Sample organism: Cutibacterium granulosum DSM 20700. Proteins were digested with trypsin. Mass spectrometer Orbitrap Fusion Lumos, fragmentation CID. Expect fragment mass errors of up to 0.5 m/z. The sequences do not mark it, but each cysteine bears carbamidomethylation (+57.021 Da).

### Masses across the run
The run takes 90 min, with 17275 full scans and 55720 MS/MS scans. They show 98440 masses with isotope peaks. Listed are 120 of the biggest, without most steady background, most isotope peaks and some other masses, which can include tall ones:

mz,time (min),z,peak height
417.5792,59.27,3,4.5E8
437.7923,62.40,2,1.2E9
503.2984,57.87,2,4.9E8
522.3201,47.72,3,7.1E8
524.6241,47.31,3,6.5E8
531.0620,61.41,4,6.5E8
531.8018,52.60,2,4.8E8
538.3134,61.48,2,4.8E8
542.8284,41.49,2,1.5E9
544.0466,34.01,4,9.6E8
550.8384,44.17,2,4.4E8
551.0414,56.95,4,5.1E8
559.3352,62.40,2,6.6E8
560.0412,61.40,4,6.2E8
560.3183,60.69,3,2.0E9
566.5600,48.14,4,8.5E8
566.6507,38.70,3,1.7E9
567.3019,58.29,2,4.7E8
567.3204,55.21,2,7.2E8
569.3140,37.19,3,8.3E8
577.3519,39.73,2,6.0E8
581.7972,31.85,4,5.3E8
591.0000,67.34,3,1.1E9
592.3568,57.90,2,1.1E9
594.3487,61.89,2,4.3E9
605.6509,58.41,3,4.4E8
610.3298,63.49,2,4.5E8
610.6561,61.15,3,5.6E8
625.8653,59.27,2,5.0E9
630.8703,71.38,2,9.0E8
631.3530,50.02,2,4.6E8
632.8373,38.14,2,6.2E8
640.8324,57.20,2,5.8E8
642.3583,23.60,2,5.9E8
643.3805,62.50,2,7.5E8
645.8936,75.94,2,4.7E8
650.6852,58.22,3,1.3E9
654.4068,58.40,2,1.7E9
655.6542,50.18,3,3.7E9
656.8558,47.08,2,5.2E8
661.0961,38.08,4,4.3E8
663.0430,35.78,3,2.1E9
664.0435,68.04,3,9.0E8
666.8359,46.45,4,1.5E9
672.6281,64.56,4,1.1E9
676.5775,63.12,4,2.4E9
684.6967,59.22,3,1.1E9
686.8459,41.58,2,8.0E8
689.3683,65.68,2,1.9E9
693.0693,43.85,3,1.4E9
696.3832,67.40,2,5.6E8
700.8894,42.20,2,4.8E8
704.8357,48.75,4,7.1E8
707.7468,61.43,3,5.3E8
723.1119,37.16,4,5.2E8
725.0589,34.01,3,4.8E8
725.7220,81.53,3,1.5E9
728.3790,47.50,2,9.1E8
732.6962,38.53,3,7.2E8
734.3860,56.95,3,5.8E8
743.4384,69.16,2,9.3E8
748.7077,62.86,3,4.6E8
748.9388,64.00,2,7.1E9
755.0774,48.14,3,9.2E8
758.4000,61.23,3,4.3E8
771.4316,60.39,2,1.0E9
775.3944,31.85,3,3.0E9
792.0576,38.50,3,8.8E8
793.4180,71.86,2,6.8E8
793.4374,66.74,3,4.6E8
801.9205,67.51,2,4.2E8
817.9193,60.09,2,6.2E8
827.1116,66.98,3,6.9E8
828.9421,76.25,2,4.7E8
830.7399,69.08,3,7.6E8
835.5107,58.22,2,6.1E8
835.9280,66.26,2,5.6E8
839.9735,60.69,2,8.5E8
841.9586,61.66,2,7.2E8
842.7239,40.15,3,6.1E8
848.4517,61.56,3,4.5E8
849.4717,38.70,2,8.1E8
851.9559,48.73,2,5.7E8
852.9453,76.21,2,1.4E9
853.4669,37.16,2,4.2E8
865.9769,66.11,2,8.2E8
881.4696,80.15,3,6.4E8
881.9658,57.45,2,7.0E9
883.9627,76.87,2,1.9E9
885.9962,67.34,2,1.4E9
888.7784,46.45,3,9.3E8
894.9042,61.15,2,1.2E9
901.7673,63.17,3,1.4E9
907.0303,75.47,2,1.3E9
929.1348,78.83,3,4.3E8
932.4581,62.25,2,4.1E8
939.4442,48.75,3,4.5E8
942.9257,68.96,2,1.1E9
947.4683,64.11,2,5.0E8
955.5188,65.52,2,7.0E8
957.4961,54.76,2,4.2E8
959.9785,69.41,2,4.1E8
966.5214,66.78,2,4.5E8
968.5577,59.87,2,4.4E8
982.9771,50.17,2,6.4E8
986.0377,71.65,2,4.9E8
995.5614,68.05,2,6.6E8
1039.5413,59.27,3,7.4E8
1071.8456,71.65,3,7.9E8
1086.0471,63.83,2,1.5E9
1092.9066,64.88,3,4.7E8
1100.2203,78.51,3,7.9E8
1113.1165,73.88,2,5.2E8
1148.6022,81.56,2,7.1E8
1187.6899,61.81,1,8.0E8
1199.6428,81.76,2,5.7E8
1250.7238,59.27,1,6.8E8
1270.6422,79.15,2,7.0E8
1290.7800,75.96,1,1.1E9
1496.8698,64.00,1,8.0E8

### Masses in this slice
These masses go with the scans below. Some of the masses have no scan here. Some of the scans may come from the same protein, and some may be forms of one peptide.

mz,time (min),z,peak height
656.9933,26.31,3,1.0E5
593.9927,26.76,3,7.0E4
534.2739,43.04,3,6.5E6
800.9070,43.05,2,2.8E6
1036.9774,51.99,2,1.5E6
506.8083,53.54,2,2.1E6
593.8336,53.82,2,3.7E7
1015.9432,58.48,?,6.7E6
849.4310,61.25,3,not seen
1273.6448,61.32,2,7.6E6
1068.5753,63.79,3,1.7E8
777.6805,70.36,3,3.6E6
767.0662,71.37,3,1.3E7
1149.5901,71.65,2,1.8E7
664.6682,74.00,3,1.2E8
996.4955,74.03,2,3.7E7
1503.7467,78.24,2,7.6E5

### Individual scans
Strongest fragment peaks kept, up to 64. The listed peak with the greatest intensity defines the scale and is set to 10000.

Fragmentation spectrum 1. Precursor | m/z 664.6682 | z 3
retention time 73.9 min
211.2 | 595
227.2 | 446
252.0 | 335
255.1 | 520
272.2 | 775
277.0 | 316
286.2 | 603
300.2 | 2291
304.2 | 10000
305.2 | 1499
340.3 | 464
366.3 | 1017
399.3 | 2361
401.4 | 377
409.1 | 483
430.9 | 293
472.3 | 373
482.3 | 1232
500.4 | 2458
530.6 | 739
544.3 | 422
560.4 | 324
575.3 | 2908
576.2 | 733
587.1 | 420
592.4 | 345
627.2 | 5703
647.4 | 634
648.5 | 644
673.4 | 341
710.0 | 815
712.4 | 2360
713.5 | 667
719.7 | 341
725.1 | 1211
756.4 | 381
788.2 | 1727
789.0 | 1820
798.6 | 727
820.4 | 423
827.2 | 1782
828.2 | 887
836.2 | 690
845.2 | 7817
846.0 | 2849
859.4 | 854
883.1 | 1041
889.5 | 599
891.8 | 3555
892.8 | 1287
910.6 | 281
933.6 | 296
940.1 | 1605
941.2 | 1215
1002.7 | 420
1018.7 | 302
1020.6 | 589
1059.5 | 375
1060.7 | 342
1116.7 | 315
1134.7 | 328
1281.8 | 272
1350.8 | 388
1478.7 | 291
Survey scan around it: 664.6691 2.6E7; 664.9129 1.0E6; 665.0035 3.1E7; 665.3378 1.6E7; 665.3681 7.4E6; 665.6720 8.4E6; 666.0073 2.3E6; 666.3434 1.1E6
Possible identities:
  LPEGFEFLSLFHGVDER [confident, 99%]
Assigned peaks: 304.2 is y2, 845.2 is b15^2, 627.2 is y16^3, 891.8 is y15^2, 575.3 is y5, 500.4 is y4-18, 712.4 is y6, 827.2 is y14^2, 940.1 is y16^2, 725.1 is y12^2, 859.4 is y7, 530.6 is y9^2, 576.2 is y5 iso1, 798.6 is y13^2, 713.5 is y6 iso1, 286.2 is y2-18, 211.2 is b2, 1020.6 is b9, 340.3 is b3, 820.4 is b7, 544.3 is b5, 587.1 is y10^2, 1059.5 is y9, 673.4 is b6, 933.6 is b8

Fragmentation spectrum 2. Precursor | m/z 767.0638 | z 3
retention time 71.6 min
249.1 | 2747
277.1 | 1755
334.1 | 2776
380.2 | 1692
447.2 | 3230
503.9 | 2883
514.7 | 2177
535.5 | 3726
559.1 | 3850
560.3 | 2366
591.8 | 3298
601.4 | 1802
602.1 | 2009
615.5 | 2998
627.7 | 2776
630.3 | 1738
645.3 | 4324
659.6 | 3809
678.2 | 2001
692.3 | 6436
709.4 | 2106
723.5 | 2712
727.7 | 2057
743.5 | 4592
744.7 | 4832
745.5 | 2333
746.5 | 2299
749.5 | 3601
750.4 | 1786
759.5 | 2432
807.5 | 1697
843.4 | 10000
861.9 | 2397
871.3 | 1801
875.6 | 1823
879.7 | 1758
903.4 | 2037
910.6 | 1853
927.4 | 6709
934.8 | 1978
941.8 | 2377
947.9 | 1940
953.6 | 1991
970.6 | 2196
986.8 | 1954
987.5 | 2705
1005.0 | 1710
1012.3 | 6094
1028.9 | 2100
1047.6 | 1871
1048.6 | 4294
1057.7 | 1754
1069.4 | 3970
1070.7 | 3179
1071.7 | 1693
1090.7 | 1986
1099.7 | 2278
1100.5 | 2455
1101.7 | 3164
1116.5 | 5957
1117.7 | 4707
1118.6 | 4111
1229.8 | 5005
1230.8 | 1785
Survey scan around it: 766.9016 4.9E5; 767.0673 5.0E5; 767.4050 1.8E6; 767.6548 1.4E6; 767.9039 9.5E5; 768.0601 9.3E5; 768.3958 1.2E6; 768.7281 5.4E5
Possible identities:
  ALQAEDDGAVVLPFLNPAGTDGK with an M+1 precursor [probable, 90%]
Assigned peaks: 1116.5 is y11, 1229.8 is y12, 1117.7 is y11 iso1, 743.5 is b7, 645.3 is y7, 1069.4 is b11, 559.1 is y11^2, 535.5 is b11^2, 591.8 is b12^2, 615.5 is y12^2, 759.5 is y8, 970.6 is b10, 871.3 is b9, 1230.8 is y12 iso1, 1057.7 is y21^2, 380.2 is y8^2

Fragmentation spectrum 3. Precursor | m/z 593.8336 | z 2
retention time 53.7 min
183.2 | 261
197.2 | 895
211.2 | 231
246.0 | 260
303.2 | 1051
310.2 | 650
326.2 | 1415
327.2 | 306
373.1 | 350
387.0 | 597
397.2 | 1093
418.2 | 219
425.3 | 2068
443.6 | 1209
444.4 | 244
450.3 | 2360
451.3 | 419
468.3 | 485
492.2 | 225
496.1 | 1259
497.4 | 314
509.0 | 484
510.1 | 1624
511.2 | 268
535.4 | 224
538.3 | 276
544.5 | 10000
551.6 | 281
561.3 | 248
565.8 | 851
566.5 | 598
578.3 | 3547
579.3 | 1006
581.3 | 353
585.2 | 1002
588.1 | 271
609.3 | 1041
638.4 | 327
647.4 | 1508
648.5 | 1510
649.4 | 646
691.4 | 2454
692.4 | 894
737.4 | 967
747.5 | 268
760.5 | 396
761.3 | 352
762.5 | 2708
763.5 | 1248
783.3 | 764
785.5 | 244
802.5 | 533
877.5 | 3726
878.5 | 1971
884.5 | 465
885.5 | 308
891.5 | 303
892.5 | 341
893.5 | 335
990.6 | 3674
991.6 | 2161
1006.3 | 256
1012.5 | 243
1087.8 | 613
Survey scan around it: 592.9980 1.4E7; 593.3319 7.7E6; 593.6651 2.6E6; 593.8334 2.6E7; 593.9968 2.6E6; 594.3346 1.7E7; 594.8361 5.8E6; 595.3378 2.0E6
Possible identities:
  VPLDALQFGAR [confident, 99%]
Assigned peaks: 544.5 is y10^2, 877.5 is y8, 990.6 is y9, 578.3 is y5, 762.5 is y7, 691.4 is y6, 450.3 is y4, 991.6 is y9 iso1, 425.3 is b4, 878.5 is y8 iso1, 496.1 is y9^2 or b5, 763.5 is y7 iso1, 397.2 is a4, 303.2 is y3, 609.3 is b6, 579.3 is y5 iso1, 737.4 is b7, 197.2 is b2, 692.4 is y6 iso1, 310.2 is b3, 468.3 is a5, 884.5 is b8, 451.3 is y4 iso1, 885.5 is b8 iso1, 246.0 is y2, 561.3 is y5-17, 1012.5 is b10

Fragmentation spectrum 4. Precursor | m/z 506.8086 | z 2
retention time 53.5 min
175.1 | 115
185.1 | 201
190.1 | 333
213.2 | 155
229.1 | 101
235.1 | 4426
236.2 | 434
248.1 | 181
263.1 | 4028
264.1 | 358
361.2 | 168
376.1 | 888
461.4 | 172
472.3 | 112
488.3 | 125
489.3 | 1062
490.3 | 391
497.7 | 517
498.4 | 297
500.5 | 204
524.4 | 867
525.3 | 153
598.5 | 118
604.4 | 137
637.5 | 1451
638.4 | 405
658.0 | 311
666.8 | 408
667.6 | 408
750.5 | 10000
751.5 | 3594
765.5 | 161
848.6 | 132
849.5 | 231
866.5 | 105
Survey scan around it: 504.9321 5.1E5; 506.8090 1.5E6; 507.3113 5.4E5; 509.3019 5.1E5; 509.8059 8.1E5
Possible identities:
  YVLIYLTK [confident, 99%]
Assigned peaks: 750.5 is y6, 235.1 is a2, 263.1 is b2, 751.5 is y6 iso1, 637.5 is y5, 489.3 is b4, 376.1 is b3, 524.4 is y4, 497.7 is parent-18^2, 638.4 is y5 iso1, 490.3 is b4 iso1, 849.5 is y7, 525.3 is y4 iso1, 866.5 is b7

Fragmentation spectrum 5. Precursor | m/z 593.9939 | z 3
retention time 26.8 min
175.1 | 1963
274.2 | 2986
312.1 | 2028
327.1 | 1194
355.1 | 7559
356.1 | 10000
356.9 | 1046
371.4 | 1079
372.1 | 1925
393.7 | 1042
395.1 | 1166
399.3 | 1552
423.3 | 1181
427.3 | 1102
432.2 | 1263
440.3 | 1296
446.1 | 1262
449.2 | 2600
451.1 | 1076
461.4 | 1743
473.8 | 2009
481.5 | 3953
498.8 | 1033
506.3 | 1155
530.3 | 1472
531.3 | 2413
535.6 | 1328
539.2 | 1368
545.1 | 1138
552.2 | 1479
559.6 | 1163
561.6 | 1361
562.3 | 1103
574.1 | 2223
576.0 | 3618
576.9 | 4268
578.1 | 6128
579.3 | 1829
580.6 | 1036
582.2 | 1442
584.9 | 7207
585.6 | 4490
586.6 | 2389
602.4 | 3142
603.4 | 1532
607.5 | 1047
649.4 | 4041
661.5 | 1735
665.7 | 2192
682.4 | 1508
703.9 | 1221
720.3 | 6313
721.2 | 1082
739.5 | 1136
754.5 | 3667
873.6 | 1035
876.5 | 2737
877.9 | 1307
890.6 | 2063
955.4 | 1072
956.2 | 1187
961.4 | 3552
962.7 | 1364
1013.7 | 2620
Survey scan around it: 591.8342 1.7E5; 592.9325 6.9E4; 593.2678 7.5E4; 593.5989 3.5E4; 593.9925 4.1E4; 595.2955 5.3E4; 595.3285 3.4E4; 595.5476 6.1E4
Possible identities: no reliable match

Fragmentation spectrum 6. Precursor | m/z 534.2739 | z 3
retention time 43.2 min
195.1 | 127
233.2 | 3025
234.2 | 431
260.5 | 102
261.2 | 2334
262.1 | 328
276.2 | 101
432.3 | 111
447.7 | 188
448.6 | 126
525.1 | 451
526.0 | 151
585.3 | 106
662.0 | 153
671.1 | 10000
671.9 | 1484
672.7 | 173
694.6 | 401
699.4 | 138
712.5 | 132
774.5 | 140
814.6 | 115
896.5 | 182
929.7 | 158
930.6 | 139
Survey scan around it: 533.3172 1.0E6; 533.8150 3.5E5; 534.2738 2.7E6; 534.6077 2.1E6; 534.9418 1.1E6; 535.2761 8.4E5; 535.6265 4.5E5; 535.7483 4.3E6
Possible identities:
  FIPGHEDEMIATIK [probable, 90%]
Assigned peaks: 671.1 is y12^2, 233.2 is a2, 261.2 is b2, 525.1 is y9^2

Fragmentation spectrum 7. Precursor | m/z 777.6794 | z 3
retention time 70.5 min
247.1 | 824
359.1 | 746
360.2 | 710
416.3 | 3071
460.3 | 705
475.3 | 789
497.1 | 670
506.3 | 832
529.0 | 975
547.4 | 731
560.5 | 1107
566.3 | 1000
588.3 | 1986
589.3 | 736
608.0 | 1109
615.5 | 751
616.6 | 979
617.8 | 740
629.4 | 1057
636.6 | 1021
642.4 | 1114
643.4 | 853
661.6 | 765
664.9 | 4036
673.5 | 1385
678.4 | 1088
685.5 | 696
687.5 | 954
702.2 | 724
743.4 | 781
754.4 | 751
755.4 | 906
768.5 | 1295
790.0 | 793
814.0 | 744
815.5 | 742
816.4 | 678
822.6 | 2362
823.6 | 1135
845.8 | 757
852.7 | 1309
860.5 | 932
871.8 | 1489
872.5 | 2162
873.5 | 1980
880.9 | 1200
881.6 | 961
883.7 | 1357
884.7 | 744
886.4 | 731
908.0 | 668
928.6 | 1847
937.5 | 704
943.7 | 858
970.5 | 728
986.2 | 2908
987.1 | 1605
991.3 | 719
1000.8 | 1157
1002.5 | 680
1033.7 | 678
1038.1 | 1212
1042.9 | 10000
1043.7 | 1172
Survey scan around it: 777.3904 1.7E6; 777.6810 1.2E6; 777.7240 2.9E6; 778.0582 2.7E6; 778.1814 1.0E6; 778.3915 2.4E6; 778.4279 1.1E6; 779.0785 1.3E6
Possible identities: none found

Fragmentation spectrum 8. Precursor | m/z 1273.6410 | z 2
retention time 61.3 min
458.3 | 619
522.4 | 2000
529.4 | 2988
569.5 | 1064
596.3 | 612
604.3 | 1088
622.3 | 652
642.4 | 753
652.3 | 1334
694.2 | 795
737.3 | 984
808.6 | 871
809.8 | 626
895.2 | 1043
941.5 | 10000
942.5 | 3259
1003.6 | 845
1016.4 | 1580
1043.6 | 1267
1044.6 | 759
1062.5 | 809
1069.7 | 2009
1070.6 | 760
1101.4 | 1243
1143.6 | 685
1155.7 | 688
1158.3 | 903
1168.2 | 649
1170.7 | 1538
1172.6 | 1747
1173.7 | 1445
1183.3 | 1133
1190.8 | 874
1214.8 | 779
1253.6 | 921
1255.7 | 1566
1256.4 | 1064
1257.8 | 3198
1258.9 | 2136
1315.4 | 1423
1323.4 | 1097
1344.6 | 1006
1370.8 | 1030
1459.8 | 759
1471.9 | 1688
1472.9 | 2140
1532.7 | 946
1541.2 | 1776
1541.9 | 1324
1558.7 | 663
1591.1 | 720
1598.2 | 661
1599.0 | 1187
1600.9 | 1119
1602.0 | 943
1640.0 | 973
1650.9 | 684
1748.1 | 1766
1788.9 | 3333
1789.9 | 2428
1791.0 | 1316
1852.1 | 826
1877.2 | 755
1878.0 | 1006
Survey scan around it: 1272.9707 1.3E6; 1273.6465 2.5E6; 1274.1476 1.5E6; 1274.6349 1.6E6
Possible identities:
  ELAGEGIEFETISTKPSVEAPWR [confident, 99%]
Assigned peaks: 941.5 is y8, 942.5 is y8 iso1, 1257.8 is y11, 529.4 is y4, 1258.9 is y11 iso1, 1069.7 is y9, 1748.1 is y15, 1471.9 is y13, 1170.7 is y10, 652.3 is b7-18, 1600.9 is y14, 1370.8 is y12, 1602.0 is y14 iso1, 1070.6 is y9 iso1, 1459.8 is b14-18, 642.4 is a7, 1143.6 is y21-18^2, 458.3 is y3

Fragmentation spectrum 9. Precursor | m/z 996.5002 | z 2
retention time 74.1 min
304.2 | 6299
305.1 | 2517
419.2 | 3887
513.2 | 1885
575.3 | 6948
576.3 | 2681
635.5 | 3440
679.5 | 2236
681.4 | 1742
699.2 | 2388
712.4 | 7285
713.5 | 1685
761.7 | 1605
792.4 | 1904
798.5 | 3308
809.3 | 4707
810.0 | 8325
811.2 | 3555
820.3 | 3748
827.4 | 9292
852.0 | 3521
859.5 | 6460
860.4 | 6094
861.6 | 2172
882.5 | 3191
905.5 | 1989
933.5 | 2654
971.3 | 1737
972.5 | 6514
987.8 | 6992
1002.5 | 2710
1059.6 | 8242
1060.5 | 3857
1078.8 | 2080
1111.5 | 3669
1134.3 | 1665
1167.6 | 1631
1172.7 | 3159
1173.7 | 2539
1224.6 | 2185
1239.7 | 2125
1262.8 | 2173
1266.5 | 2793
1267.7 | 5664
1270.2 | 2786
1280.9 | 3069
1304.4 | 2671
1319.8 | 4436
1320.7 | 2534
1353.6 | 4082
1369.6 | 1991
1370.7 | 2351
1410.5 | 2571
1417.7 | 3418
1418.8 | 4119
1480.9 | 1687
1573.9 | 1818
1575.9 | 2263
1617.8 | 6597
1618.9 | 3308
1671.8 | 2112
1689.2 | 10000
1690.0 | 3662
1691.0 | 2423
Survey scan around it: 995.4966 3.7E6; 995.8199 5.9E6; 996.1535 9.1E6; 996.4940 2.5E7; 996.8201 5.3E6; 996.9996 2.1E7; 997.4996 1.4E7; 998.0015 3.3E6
Same neutral mass as scan 1, at another charge and at about the same time. Recurring here: that scan's b8, y2, y5, y6, y7, y9 and y13^2.
Possible identities:
  LPEGFEFLSLFHGVDER [confident, 99%]
Assigned peaks: 1059.6 is y9, 712.4 is y6, 987.8 is parent-18^2, 575.3 is y5, 972.5 is y8, 859.5 is y7, 304.2 is y2, 1319.8 is y11, 419.2 is y3, 1060.5 is y9 iso1, 1417.7 is b12, 798.5 is y13^2, 1172.7 is y10, 1280.9 is b11, 1002.5 is b9-18, 576.3 is y5 iso1, 933.5 is b8, 1173.7 is y10 iso1, 1320.7 is y11 iso1, 1262.8 is b11-18, 905.5 is a8, 792.4 is a7, 1573.9 is b14, 713.5 is y6 iso1

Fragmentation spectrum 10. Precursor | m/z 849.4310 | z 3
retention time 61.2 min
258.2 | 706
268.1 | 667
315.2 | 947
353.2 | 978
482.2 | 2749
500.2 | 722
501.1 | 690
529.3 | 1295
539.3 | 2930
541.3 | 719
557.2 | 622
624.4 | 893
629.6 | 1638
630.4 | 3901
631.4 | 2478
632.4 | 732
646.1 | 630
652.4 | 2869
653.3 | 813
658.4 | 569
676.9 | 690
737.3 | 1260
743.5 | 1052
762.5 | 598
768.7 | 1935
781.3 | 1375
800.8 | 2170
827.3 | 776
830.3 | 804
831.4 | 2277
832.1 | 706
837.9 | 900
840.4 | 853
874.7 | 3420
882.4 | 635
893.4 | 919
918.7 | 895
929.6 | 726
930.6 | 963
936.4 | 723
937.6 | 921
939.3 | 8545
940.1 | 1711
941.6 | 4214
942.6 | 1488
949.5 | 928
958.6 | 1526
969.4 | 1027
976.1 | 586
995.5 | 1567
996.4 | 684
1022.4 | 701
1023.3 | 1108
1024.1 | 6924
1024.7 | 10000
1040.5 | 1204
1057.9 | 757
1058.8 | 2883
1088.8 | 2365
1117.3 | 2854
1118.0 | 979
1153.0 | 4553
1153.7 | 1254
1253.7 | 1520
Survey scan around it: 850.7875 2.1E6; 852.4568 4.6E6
Possible identities:
  ELAGEGIEFETISTKPSVEAPWR [confident, 99%]
Assigned peaks: 939.3 is y16^2, 1024.1 is y18^2, 1153.0 is y21^2, 941.6 is y8, 874.7 is y15^2, 539.3 is b6-18, 652.4 is b7-18, 1117.3 is y20^2, 482.2 is b5-18, 1088.8 is y19^2, 629.6 is y11^2, 995.5 is y17^2, 942.6 is y8 iso1, 529.3 is y4, 353.2 is b4-18, 653.3 is b7-18 iso1, 827.3 is y7-17, 500.2 is b5, 676.9 is y12-18^2, 557.2 is b6, 658.4 is y5

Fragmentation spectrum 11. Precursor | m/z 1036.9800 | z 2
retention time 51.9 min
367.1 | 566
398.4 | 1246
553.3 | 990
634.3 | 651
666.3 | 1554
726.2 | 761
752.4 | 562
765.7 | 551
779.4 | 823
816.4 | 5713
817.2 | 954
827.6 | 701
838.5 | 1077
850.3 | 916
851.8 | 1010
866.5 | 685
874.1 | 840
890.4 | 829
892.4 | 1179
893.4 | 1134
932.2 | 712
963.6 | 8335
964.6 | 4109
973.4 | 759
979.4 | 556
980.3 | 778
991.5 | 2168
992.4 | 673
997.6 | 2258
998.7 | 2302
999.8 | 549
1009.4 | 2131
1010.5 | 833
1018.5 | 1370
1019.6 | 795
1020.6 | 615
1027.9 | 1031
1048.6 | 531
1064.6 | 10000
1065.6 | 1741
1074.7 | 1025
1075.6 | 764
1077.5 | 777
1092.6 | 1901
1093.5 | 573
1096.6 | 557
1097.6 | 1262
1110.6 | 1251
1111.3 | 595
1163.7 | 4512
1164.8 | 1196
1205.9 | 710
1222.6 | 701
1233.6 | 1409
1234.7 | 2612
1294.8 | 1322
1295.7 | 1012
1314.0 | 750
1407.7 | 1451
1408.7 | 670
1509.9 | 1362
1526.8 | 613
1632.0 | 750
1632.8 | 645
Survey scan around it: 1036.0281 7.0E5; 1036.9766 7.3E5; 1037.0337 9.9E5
Possible identities:
  MAGSGCTNMVTPTVLDAGYK [confident, 99%]
Assigned peaks: 1064.6 is y10, 963.6 is y9, 1163.7 is y11, 964.6 is y9 iso1, 991.5 is b10-18, 1009.4 is b10, 1092.6 is b11-18, 1065.6 is y10 iso1, 666.3 is y6, 1407.7 is b14, 1509.9 is y14, 1294.8 is y12, 1110.6 is b11, 1164.8 is y11 iso1, 892.4 is b9-18, 1027.9 is parent-18^2, 1295.7 is y12 iso1, 553.3 is y5, 1010.5 is b10 iso1, 779.4 is b8, 866.5 is y8

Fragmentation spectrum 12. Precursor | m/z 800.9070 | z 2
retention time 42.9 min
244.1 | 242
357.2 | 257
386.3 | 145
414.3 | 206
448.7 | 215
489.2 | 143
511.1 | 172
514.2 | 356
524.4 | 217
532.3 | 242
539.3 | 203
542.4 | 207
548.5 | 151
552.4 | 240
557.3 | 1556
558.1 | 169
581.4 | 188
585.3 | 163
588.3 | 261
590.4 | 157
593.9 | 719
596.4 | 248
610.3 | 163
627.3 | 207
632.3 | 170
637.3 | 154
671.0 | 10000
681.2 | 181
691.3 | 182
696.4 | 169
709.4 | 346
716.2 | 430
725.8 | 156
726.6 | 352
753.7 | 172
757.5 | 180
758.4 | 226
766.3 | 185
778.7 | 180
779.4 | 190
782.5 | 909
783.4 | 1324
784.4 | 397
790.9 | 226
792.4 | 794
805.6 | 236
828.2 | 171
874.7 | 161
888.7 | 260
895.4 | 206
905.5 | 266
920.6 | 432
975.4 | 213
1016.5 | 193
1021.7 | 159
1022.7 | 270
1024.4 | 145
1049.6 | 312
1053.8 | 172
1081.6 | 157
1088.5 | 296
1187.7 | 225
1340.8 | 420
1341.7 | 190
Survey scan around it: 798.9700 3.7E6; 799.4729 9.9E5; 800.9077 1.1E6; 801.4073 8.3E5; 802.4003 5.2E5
Possible identities:
  FIPGHEDEMIATIK [confident, 99%]
Assigned peaks: 671.0 is y12^2, 593.9 is y10^2, 920.6 is y8, 1340.8 is y12, 1049.6 is y9, 552.4 is b5, 805.6 is y7, 524.4 is a5

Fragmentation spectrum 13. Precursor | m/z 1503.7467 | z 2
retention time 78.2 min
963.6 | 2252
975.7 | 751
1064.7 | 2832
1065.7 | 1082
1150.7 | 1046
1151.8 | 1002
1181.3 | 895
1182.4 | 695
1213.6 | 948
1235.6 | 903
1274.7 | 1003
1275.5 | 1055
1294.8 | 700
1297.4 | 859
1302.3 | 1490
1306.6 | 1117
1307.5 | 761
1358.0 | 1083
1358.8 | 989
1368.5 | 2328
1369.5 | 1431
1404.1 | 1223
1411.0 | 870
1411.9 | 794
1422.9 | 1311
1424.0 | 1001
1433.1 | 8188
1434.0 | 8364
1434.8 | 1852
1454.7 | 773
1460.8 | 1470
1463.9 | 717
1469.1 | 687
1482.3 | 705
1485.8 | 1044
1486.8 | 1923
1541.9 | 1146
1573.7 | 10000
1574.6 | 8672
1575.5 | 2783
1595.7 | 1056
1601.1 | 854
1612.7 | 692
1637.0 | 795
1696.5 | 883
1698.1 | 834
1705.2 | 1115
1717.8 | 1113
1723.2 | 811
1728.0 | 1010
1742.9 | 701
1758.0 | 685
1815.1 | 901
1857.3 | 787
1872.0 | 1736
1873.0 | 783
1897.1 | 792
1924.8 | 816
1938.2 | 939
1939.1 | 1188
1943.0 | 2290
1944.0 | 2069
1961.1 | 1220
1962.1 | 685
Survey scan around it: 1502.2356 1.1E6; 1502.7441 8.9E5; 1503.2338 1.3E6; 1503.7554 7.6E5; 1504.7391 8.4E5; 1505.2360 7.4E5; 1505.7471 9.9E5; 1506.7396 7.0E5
Possible identities:
  SLAPLGPLALMAGSGCTN(+0.98)MVTPTVLDAGYK [unlikely, 35%]
Assigned peaks: 1064.7 is y10 or b11, 1368.5 is y27^2, 1943.0 is y19 or b20, 963.6 is y9, 1872.0 is y18, 1728.0 is y16, 1815.1 is y17, 1873.0 is y18 iso1, 1294.8 is y12

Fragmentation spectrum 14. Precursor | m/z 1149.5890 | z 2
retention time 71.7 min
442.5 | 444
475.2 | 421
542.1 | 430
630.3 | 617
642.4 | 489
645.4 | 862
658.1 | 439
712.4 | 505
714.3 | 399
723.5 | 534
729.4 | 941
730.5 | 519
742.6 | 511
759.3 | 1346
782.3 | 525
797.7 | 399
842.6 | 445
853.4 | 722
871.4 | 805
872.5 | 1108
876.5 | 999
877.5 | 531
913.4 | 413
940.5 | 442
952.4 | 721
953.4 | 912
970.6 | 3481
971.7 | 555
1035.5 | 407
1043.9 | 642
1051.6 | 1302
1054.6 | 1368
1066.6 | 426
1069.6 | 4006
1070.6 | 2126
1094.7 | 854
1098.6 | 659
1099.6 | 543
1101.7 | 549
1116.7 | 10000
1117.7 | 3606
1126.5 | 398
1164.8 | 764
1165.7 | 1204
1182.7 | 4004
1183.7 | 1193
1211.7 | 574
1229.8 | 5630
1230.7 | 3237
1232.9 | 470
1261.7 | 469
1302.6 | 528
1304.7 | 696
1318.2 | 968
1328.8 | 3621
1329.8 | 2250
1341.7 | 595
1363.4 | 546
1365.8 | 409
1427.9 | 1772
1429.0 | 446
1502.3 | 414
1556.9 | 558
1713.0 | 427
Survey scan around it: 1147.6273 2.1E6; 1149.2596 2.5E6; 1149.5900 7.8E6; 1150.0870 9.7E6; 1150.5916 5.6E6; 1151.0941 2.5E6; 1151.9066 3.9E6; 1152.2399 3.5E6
Possible identities:
  ALQAEDDGAVVLPFLNPAGTDGK [probable, 90%]
Assigned peaks: 1116.7 is y11, 1229.8 is y12, 1069.6 is b11, 1182.7 is b12, 1328.8 is y13, 1117.7 is y11 iso1, 970.6 is b10, 1230.7 is y12 iso1, 1329.8 is y13 iso1, 1070.6 is b11 iso1, 1427.9 is y14, 759.3 is y8, 1051.6 is b11-18, 1165.7 is b12-17, 1183.7 is b12 iso1, 872.5 is y9, 953.4 is b10-17, 645.4 is y7, 871.4 is b9, 1164.8 is b12-18, 853.4 is b9-18, 952.4 is b10-18, 1098.6 is y11-18, 1211.7 is y12-18, 971.7 is b10 iso1, 782.3 is b8-18, 1261.7 is b13-18, 1429.0 is y14 iso1

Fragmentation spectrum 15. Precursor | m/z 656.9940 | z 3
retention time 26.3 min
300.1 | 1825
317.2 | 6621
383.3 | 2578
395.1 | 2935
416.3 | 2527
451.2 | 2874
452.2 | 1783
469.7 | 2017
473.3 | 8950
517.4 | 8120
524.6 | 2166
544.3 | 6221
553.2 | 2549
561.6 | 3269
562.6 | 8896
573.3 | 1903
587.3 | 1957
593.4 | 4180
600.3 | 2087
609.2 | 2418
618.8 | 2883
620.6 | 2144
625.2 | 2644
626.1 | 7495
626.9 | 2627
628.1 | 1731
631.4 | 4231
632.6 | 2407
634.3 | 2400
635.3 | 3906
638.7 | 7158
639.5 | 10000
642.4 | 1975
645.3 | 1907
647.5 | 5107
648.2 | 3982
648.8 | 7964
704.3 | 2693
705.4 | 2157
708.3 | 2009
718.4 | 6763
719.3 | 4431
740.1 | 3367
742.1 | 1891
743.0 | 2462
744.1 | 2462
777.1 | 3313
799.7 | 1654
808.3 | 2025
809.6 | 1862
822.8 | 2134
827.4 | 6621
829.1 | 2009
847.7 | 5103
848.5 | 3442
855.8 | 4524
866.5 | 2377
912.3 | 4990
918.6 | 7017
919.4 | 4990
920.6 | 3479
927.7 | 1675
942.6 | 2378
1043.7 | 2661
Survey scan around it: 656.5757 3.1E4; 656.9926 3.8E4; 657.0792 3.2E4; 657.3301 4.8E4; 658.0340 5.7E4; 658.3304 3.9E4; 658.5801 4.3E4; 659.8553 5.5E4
Possible identities:
  HQAADPSTGSVAESSAGVGIK [confident, 99%]
Assigned peaks: 473.3 is y5, 626.1 is b13^2, 918.6 is y10, 718.4 is y8, 317.2 is y3, 544.3 is y6, 912.3 is b20^2, 919.4 is y10 iso1, 855.8 is b19^2, 631.4 is y7, 561.6 is b12^2, 704.3 is b15-18^2, 416.3 is y4, 808.3 is b8

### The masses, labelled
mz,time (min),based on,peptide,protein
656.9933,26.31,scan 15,HQAADPSTGSVAESSAGVGIK,Protein kinase domain-containing protein (A0A9X5LTW1)
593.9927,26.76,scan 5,unknown,-
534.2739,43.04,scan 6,FIPGHEDEMIATIK,Peptidase M20 dimerisation domain-containing protein (A0A9X5LVM8)
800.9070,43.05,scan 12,FIPGHEDEMIATIK,Peptidase M20 dimerisation domain-containing protein (A0A9X5LVM8)
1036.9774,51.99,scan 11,MAGSGCTNMVTPTVLDAGYK,Peptidase M20 dimerisation domain-containing protein (A0A9X5LVM8)
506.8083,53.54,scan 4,YVLIYLTK,Protein kinase domain-containing protein (A0A9X5LTW1)
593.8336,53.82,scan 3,VPLDALQFGAR,Peptidase M20 dimerisation domain-containing protein (A0A9X5LVM8)
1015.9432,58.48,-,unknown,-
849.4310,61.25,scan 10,ELAGEGIEFETISTKPSVEAPWR,Peptidase M20 dimerisation domain-containing protein (A0A9X5LVM8)
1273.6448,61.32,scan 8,ELAGEGIEFETISTKPSVEAPWR,Peptidase M20 dimerisation domain-containing protein (A0A9X5LVM8)
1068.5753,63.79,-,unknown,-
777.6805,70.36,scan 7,unknown,-
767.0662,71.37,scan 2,ALQAEDDGAVVLPFLNPAGTDGK with an M+1 precursor,Peptidase M20 dimerisation domain-containing protein (A0A9X5LVM8)
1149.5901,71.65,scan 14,ALQAEDDGAVVLPFLNPAGTDGK,Peptidase M20 dimerisation domain-containing protein (A0A9X5LVM8)
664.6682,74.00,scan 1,LPEGFEFLSLFHGVDER,Peptidase M20 dimerisation domain-containing protein (A0A9X5LVM8)
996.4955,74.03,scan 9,LPEGFEFLSLFHGVDER,Peptidase M20 dimerisation domain-containing protein (A0A9X5LVM8)
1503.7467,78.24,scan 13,SLAPLGPLALMAGSGCTN(+0.98)MVTPTVLDAGYK (only a guess),"Peptidase M20 dimerisation domain-containing protein (A0A9X5LVM8), if the peptide is right"

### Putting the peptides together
- Scans 1, 2, 3, 6, 8, 9, 10, 11, 12 and 14: 6 peptides of Peptidase M20 dimerisation domain-containing protein (L860_03140, A0A9X5LVM8). These scans cover residues 289-308, 324-360, 370-392 and 413-440 of its 449 residues. Scan 13 may belong here too.
- Scans 4 and 15: 2 peptides of Protein kinase domain-containing protein (L860_06870, A0A9X5LTW1). These scans cover residues 394-414 and 629-636 of its 655 residues.